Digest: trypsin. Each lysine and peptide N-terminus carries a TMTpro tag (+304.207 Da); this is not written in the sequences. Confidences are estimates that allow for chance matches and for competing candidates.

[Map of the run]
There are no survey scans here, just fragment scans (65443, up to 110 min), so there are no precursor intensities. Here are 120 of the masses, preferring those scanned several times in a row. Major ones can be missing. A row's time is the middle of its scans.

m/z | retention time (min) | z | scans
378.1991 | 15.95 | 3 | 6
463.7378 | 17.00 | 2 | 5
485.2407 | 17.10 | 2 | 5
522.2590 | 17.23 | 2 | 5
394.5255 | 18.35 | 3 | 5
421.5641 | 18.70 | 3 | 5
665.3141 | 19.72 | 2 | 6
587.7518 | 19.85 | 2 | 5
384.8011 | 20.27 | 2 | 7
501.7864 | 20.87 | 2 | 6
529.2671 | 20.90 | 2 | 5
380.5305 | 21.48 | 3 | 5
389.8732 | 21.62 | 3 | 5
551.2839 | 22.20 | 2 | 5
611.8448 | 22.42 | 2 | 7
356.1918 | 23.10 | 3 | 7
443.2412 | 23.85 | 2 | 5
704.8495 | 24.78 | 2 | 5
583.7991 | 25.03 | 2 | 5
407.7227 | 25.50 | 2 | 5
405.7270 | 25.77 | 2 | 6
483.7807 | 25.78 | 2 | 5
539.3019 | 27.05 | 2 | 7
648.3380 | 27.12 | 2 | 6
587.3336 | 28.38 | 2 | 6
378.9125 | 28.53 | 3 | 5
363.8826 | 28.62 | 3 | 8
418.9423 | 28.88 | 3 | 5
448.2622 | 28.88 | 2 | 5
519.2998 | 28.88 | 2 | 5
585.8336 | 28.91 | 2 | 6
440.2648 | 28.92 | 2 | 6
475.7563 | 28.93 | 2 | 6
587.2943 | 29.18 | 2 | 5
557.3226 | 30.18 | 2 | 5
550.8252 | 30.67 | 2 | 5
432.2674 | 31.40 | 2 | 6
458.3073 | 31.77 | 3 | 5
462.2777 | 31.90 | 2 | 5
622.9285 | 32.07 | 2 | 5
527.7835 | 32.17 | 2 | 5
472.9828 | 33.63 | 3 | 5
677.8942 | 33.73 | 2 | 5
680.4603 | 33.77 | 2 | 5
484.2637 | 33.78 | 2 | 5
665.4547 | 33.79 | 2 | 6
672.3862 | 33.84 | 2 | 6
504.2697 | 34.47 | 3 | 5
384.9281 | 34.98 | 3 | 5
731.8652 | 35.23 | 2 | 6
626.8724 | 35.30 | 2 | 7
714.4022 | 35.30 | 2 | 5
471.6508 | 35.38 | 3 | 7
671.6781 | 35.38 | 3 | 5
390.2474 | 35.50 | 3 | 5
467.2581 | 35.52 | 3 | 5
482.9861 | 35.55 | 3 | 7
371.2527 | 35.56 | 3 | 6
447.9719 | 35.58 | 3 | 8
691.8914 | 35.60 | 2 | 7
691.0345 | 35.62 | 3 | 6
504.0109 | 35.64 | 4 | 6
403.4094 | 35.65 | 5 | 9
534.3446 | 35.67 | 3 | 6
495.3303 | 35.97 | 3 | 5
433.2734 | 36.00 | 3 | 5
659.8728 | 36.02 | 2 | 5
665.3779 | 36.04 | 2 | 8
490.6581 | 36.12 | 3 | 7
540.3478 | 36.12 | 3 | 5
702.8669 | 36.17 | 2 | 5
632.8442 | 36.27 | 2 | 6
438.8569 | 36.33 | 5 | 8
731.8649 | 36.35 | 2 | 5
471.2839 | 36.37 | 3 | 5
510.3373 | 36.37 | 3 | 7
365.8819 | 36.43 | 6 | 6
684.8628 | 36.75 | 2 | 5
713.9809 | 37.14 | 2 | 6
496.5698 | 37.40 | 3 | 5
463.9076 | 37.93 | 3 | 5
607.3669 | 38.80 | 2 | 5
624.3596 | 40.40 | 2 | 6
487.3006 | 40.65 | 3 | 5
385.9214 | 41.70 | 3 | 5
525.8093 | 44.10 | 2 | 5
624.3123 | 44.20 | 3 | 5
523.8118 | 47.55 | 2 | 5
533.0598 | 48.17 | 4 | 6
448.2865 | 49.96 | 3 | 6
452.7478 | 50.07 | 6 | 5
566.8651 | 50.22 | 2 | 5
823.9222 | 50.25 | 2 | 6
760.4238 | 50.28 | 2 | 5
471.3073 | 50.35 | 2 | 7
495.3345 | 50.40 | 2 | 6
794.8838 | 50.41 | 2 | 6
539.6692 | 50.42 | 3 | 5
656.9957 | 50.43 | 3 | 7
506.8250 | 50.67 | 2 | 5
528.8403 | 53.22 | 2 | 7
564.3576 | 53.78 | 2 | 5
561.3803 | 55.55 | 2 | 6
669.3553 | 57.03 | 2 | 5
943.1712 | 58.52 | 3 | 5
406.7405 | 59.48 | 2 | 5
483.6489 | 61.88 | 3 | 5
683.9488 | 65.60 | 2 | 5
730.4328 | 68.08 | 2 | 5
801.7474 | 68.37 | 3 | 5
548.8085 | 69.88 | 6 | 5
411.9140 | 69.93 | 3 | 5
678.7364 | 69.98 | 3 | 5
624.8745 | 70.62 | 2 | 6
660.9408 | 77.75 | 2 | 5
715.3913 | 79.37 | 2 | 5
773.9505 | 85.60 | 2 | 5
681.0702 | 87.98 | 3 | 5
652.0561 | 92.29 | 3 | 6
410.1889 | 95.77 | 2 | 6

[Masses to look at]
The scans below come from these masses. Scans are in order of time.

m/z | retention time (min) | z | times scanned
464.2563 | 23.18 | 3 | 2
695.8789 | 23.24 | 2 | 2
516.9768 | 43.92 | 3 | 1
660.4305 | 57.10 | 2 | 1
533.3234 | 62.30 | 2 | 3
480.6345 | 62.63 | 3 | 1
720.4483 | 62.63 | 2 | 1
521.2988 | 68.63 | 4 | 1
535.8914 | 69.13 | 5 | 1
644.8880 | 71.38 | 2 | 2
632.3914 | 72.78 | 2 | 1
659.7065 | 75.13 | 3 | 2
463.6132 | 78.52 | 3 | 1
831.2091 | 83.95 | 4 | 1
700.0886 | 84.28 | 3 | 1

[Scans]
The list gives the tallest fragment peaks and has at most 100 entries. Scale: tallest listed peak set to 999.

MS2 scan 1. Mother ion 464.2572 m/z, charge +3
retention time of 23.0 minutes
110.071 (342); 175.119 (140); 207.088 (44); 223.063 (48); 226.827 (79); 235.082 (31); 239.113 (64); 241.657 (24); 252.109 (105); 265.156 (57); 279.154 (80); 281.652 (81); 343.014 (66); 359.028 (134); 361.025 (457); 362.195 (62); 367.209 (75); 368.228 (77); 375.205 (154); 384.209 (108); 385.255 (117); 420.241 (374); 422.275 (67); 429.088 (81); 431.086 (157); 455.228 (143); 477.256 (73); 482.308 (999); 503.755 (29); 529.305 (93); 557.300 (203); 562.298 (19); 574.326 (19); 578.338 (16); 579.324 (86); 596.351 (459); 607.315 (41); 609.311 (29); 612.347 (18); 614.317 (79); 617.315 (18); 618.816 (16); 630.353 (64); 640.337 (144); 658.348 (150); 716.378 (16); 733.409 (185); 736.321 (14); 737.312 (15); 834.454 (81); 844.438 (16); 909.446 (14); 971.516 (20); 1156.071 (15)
Labelled peaks: 175.119 (y1), 385.255 (y3), 482.308 (y4), 241.657 (y4 2+), 596.351 (y5), 733.409 (y6), 367.209 (y6 2+), 834.454 (y7), 971.516 (y8), 420.241 (b1), 557.300 (b2), 279.154 (b2 2+), 658.348 (b3), 909.446 (b5), 455.228 (b5 2+), 503.755 (b6 2+), 368.228 (y3-NH3), 579.324 (y5-NH3), 716.378 (y6-NH3), 477.256 (y8-H2O 2+), 640.337 (b3-H2O), 529.305 (a2), 630.353 (a3), 239.113 (internal HT), 252.109 (internal HN), 110.071 (H immonium)
Interpretation: DHTHNPPIR
Estimated confidence: secure

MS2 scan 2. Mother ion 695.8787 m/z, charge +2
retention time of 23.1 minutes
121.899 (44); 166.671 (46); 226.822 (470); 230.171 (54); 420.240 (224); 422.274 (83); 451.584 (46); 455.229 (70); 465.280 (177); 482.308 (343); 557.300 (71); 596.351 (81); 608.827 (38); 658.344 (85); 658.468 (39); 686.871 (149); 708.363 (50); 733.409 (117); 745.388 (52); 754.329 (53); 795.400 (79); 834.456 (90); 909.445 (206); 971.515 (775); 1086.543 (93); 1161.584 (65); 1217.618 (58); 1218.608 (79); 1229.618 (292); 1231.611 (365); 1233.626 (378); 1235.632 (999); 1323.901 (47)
Same neutral mass as scan 1, at another charge and at about the same time. The peaks in common include that scan's b3, b5, b5 2+, y4, y5, y6, y7 and y8.
Labelled peaks: 482.308 (y4), 596.351 (y5), 733.409 (y6), 834.456 (y7), 971.515 (y8), 420.240 (b1), 557.300 (b2), 658.344 (b3), 795.400 (b4), 909.445 (b5), 455.229 (b5 2+), 608.827 (b8 2+), 465.280 (y4-NH3), 686.871 (precursor-H2O 2+)
Interpretation: DHTHNPPIR
Estimated confidence: secure

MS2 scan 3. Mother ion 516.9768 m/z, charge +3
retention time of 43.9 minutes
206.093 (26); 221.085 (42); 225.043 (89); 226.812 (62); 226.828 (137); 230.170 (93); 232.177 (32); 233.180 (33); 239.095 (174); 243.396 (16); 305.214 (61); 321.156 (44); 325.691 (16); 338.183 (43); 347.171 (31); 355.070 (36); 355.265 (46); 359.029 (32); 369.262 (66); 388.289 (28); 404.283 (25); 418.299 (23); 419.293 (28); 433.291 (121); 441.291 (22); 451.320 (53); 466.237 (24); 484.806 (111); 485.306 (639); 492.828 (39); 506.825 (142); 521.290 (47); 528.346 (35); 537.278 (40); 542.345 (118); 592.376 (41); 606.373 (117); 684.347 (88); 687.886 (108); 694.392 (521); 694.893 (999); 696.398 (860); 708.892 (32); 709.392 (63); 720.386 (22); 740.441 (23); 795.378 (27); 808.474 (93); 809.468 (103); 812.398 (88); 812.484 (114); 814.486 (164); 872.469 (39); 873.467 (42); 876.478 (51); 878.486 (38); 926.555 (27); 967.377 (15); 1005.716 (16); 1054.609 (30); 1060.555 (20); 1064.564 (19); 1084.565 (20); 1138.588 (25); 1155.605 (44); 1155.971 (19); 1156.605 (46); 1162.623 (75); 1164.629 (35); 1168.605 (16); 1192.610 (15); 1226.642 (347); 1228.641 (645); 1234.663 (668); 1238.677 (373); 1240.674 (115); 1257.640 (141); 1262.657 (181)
Labelled peaks: 338.183 (y2), 466.237 (y3), 537.278 (y4), 684.347 (y5), 812.398 (y6), 369.262 (b1 2+), 433.291 (b2 2+), 506.825 (b3 2+), 542.345 (b4 2+), 606.373 (b5 2+), 321.156 (y2-NH3), 795.378 (y6-NH3), 305.214 (whole tag)
Interpretation: KQFAQYR
Estimated confidence: probable

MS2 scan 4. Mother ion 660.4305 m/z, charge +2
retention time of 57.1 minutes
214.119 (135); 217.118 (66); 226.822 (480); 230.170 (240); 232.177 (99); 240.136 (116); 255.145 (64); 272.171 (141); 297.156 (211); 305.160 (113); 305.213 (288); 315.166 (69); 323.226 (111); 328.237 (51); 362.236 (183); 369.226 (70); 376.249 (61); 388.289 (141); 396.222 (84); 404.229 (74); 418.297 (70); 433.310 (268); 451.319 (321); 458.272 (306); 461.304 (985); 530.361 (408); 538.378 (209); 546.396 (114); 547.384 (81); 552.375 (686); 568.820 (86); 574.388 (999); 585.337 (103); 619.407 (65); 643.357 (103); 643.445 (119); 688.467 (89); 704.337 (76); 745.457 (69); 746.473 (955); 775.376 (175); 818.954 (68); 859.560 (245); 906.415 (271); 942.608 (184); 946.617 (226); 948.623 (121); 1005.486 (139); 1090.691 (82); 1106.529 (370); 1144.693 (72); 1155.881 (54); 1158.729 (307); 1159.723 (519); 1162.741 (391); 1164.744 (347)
Labelled peaks: -
Interpretation: unknown

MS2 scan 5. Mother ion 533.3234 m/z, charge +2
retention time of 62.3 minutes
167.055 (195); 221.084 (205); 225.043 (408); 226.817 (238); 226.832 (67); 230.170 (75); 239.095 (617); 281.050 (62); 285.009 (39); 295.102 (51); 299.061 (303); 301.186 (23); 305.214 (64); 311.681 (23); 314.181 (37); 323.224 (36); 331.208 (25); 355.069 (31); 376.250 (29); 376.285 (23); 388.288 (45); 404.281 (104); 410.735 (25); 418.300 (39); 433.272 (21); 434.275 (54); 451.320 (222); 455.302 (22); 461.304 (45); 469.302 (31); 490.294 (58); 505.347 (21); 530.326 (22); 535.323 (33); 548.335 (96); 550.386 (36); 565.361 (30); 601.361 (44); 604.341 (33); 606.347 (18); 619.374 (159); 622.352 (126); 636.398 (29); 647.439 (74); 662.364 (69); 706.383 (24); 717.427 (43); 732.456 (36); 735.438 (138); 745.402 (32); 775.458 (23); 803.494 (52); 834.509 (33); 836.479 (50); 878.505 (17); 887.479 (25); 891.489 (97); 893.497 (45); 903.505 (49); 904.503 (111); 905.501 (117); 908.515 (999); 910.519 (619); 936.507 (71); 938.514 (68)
Labelled peaks: 331.208 (y3), 418.300 (b1), 622.352 (b3), 735.438 (b4), 834.509 (b5), 314.181 (y3-NH3), 604.341 (b3-H2O), 717.427 (b4-H2O), 305.214 (whole tag)
Interpretation: LGM(+15.99)LVGR
Estimated confidence: uncertain

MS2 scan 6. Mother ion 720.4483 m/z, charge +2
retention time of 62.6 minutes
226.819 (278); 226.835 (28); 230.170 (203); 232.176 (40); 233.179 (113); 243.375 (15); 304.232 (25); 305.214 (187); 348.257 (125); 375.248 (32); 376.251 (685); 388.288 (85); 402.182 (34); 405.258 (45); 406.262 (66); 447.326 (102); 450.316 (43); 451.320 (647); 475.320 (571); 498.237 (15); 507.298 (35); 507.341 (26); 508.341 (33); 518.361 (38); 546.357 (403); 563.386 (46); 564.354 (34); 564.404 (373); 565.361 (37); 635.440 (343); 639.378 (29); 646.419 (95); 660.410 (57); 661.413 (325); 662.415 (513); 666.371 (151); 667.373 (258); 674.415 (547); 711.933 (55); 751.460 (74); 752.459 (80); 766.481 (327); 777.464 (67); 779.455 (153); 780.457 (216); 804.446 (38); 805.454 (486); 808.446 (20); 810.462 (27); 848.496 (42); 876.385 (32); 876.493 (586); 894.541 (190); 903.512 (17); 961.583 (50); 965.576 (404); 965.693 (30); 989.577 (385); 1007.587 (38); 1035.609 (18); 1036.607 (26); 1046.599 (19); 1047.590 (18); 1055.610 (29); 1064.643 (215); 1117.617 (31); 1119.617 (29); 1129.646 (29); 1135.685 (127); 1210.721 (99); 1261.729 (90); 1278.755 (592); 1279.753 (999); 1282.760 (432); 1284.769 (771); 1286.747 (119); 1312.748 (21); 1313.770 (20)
Labelled peaks: 451.320 (y1), 564.404 (y2), 635.440 (y3), 766.481 (y4), 894.541 (y5), 965.576 (y6), 1064.643 (y7), 376.251 (b1), 475.320 (b2), 546.357 (b3), 674.415 (b4), 805.454 (b5), 876.493 (b6), 989.577 (b7), 348.257 (a1), 447.326 (a2), 518.361 (a3), 646.419 (a4), 777.464 (a5), 848.496 (a6), 961.583 (a7), 711.933 (precursor-NH3 2+), 402.182 (internal AQMA), 305.214 (whole tag)
Interpretation: AVAQMALK
Estimated confidence: secure
Looks chimeric with: TFNIPGGK [z=2] - 508.341 (y2), 565.361 (y3), 662.415 (y4), 667.373 (b3), 780.457 (b4), 1036.607 (y7)

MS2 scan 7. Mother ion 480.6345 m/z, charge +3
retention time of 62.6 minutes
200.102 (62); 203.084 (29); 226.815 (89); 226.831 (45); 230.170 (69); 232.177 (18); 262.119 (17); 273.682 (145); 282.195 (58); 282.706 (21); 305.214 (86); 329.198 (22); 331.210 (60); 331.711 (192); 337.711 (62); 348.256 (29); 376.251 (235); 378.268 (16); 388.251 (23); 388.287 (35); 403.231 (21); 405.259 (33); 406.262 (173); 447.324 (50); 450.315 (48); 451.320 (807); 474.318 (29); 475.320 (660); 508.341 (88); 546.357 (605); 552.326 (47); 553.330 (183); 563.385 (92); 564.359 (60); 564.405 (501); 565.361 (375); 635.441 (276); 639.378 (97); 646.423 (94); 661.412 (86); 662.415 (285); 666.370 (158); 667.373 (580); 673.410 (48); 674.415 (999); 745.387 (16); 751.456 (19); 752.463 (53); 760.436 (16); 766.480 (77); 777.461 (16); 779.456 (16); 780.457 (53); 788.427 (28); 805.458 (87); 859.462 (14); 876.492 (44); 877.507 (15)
Same neutral mass as scan 6, in a different charge state and at about the same time. Recurring here: scan 6's b3, b4, b5, b6, y1, y2, y3 and y4.
Labelled peaks: 451.320 (y1), 564.405 (y2), 282.706 (y2 2+), 635.441 (y3), 766.480 (y4), 376.251 (b1), 475.320 (b2), 546.357 (b3), 674.415 (b4), 805.458 (b5), 876.492 (b6), 877.507 (y5-NH3), 788.427 (b5-NH3), 859.462 (b6-NH3), 348.256 (a1), 447.324 (a2), 646.423 (a4), 777.461 (a5), 200.102 (internal AQ), 203.084 (internal MA), 305.214 (whole tag)
Interpretation: AVAQMALK
Estimated confidence: secure
Looks chimeric with: TFNIPGGK [z=3] - 508.341 (y2), 553.330 (b2), 565.361 (y3), 662.415 (y4), 667.373 (b3), 780.457 (b4)

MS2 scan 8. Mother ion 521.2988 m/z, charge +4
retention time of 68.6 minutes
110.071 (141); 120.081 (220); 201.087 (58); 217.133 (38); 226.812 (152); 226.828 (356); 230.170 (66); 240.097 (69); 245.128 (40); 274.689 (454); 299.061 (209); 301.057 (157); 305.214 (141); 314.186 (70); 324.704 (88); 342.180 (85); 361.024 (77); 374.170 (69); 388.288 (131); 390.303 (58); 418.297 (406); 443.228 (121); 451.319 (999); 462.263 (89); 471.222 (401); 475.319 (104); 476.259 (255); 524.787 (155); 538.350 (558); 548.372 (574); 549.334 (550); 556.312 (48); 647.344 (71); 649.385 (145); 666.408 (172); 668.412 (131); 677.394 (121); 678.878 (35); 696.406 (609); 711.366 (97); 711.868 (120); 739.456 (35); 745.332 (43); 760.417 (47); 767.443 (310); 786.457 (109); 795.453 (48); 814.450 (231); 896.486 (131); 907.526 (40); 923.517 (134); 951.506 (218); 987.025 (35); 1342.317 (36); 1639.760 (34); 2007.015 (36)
Labelled peaks: 451.319 (y1), 548.372 (y2), 274.689 (y2 2+), 418.297 (b1), 475.319 (b2), 677.394 (b3), 814.450 (b4), 951.506 (b5), 476.259 (b5 2+), 524.787 (b6 2+), 711.366 (b9 2+), 390.303 (a1), 786.457 (a4), 923.517 (a5), 217.133 (internal PF-CO), 245.128 (internal PF), 342.180 (internal PPF), 374.170 (internal PFE), 471.222 (internal PPFE), 110.071 (H immonium), 120.081 (F immonium), 305.214 (whole tag), 711.868 (b9 2+ isotope)
Interpretation: LGW(+15.99)HHPPFEIPK
Estimated confidence: favoured

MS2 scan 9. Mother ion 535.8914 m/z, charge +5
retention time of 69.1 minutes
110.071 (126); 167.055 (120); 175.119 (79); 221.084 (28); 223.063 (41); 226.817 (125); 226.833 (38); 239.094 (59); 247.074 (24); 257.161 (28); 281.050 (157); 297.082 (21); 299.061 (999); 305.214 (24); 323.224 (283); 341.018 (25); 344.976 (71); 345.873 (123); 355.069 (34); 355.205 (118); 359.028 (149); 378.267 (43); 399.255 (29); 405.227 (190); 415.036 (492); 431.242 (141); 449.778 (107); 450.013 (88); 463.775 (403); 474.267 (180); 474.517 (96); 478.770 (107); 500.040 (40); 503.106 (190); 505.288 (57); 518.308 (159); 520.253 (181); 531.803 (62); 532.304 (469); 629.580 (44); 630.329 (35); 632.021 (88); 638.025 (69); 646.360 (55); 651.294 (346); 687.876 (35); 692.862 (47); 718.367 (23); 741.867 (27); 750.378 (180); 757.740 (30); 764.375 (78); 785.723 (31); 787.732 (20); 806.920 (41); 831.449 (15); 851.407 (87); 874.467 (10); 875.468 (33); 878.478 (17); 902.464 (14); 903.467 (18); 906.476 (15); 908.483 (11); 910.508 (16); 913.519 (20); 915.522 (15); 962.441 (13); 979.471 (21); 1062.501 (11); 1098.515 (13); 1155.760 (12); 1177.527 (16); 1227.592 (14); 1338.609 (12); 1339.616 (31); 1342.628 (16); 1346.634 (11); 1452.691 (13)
Labelled peaks: -
Interpretation: unidentified

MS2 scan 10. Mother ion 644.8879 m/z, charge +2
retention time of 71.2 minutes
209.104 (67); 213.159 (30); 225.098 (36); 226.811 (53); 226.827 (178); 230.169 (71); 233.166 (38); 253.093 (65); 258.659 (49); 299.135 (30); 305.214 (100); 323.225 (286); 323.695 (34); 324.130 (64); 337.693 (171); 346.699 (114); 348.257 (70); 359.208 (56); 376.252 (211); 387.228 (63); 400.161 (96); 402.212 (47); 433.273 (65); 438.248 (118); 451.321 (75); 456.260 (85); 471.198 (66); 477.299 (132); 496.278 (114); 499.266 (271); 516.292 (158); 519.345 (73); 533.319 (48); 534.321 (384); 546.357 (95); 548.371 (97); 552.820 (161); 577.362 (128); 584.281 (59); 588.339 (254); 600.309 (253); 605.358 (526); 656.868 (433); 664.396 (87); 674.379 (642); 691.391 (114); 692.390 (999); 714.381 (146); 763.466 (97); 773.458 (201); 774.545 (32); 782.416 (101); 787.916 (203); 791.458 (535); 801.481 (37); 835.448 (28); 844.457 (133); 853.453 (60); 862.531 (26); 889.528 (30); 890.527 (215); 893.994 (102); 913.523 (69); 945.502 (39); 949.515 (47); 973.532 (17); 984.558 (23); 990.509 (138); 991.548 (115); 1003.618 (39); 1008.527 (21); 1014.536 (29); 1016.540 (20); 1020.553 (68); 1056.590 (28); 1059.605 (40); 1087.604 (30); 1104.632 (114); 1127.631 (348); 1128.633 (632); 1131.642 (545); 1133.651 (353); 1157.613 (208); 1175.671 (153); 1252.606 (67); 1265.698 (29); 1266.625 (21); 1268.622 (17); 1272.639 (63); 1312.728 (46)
Labelled peaks: 516.292 (y4), 913.523 (y8), 376.252 (b1), 433.273 (b2), 546.357 (b3), 402.212 (y3-NH3), 499.266 (y4-NH3), 348.257 (a1), 305.214 (whole tag)
Interpretation: AGLLNPPFR
Estimated confidence: probable

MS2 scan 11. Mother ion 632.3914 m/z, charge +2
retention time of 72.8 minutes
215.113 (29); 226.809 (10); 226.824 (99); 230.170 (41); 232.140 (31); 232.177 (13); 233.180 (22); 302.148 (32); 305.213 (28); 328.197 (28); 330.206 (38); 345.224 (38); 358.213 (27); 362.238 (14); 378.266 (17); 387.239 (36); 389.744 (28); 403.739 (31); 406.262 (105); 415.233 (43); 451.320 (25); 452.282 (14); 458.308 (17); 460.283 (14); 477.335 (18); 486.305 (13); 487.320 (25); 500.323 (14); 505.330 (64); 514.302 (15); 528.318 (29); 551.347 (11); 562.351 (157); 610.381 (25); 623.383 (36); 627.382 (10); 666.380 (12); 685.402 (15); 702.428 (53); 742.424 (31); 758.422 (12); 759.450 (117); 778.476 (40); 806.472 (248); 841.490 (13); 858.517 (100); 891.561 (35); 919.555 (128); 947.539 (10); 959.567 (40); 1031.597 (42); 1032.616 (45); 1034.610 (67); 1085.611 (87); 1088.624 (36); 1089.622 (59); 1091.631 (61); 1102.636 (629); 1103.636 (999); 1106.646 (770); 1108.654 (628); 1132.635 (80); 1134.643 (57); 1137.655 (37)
Labelled peaks: 232.140 (y2), 345.224 (y3), 458.308 (y4), 702.428 (y6), 759.450 (y7), 858.517 (y8), 406.262 (b1), 505.330 (b2), 562.351 (b3), 806.472 (b5), 919.555 (b6), 215.113 (y2-NH3), 328.197 (y3-NH3), 685.402 (y6-NH3), 742.424 (y7-NH3), 841.490 (y8-NH3), 487.320 (b2-H2O), 378.266 (a1), 477.335 (a2), 778.476 (a5), 891.561 (a6), 623.383 (precursor-H2O 2+), 302.148 (internal GPF), 358.213 (internal PFI), 415.233 (internal GPFI), 528.318 (internal PFIIG), 305.213 (whole tag)
Interpretation: TVGPFIIGR
Estimated confidence: favoured
Alternatives: TVGPFILGR, outside chance

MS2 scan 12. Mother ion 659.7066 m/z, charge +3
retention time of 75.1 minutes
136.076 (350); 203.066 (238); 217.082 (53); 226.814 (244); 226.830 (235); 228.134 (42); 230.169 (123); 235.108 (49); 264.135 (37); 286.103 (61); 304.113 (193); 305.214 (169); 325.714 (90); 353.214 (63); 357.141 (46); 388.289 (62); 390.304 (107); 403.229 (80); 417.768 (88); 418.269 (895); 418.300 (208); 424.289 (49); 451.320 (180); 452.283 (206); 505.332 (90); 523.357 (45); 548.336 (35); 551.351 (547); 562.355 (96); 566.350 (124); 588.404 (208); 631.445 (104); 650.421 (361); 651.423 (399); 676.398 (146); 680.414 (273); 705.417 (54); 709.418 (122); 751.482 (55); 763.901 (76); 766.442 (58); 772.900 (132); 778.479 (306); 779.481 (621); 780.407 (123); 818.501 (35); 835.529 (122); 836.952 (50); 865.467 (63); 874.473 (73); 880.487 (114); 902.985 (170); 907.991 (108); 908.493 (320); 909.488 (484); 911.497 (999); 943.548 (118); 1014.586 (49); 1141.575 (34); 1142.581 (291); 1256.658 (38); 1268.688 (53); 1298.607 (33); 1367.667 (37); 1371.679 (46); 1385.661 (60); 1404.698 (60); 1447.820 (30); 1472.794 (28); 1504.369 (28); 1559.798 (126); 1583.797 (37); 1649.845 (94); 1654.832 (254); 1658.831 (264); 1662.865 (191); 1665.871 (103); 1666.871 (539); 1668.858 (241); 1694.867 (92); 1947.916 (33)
Labelled peaks: 451.320 (y1), 566.350 (y2), 835.529 (y4), 418.269 (y4 2+), 1268.688 (y8), 1472.794 (y10), 1559.798 (y11), 780.407 (y11 2+), 418.300 (b1), 505.332 (b2), 562.355 (b3), 709.418 (b4), 766.442 (b5), 880.487 (b6), 1142.581 (b8), 763.901 (b11 2+), 548.336 (y2-H2O), 705.417 (y3-NH3), 353.214 (y3-NH3 2+), 818.501 (y4-NH3), 390.304 (a1), 305.214 (whole tag)
Interpretation: LSGFGNFDLRDK
Estimated confidence: secure

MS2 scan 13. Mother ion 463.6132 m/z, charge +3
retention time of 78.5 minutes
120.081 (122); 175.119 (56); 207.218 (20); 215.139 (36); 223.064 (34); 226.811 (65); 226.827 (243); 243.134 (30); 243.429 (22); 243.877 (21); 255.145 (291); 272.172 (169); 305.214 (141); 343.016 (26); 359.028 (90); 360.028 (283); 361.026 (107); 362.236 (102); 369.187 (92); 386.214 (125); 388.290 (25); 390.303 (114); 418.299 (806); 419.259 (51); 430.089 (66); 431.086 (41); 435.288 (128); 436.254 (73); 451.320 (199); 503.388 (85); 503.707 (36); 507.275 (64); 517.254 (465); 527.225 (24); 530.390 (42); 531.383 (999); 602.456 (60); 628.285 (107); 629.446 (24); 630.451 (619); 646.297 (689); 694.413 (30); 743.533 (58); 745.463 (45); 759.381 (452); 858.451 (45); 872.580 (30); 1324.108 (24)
Labelled peaks: 175.119 (y1), 272.172 (y2), 386.214 (y3), 517.254 (y4), 646.297 (y5), 759.381 (y6), 858.451 (y7), 418.299 (b1), 531.383 (b2), 630.451 (b3), 743.533 (b4), 872.580 (b5), 255.145 (y2-NH3), 369.187 (y3-NH3), 628.285 (y5-H2O), 390.303 (a1), 503.388 (a2), 602.456 (a3), 215.139 (internal IE-CO), 243.134 (internal IE), 305.214 (whole tag)
Interpretation: LIVIEMNPR
Estimated confidence: secure

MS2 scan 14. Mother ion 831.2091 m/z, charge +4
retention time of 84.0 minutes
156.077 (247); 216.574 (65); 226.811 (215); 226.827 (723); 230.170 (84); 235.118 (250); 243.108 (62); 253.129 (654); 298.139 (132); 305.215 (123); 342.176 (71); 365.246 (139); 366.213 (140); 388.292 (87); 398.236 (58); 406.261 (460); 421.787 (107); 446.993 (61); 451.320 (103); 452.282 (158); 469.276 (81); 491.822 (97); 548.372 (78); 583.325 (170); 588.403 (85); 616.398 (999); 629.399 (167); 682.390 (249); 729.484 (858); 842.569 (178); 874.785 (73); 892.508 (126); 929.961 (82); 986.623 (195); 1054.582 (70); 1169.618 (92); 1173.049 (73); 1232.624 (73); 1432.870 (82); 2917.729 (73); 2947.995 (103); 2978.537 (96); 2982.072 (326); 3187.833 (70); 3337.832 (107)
Labelled peaks: -
Interpretation: not identified

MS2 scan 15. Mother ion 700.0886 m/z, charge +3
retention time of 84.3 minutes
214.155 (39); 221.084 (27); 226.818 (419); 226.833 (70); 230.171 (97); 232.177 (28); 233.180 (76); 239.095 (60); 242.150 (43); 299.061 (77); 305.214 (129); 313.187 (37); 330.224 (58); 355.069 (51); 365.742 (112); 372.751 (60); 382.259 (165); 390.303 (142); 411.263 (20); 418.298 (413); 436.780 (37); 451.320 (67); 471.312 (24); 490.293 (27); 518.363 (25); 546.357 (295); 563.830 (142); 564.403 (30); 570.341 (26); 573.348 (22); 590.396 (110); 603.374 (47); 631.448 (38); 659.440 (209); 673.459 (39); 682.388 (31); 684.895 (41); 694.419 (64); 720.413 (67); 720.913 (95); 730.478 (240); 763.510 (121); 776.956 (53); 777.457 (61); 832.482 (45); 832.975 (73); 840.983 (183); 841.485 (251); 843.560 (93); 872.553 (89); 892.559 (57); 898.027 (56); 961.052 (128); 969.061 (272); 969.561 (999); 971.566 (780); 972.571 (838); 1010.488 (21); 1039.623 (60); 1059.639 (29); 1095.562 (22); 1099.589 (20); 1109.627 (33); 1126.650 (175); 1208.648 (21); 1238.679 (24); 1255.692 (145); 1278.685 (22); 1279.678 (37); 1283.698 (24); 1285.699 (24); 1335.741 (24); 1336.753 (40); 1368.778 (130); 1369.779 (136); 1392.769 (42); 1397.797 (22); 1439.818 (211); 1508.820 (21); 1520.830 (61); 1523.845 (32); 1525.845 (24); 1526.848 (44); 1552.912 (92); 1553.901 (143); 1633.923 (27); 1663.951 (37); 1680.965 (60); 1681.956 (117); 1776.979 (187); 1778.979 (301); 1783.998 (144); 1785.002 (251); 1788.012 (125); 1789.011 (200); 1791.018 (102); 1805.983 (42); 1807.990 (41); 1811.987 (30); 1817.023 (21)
Labelled peaks: 763.510 (y4), 382.259 (y4 2+), 892.559 (y5), 1039.623 (y6), 1126.650 (y7), 563.830 (y7 2+), 1255.692 (y8), 1368.778 (y9), 684.895 (y9 2+), 1439.818 (y10), 720.413 (y10 2+), 1552.912 (y11), 776.956 (y11 2+), 1680.965 (y12), 840.983 (y12 2+), 418.298 (b1), 546.357 (b2), 659.440 (b3), 730.478 (b4), 843.560 (b5), 1059.639 (b7), 1335.741 (b9), 1392.769 (b10), 590.396 (y2-NH3), 1109.627 (y7-NH3), 1238.679 (y8-NH3), 390.303 (a1), 518.363 (a2), 631.448 (a3), 694.419 (precursor-NH3 3+), 313.187 (internal QIA), 305.214 (whole tag), 720.913 (y10 2+ isotope), 777.457 (y11 2+ isotope), 841.485 (y12 2+ isotope), 1369.779 (y9 isotope), 1681.956 (y12 isotope)
Interpretation: IQIALESFEGVKR
Estimated confidence: secure

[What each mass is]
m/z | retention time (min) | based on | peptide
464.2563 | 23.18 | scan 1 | DHTHNPPIR
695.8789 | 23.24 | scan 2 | DHTHNPPIR
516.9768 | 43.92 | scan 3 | KQFAQYR
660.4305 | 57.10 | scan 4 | no label
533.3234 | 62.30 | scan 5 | LGM(+15.99)LVGR (only a guess)
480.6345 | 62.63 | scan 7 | AVAQMALK
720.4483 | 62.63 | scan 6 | AVAQMALK
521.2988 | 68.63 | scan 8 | LGW(+15.99)HHPPFEIPK (uncertain)
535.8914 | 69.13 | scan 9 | no label
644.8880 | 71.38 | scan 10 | AGLLNPPFR
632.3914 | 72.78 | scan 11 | TVGPFIIGR (I or L uncertain)
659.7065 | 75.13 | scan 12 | LSGFGNFDLRDK
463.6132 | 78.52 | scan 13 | LIVIEMNPR
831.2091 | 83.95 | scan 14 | no label
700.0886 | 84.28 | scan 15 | IQIALESFEGVKR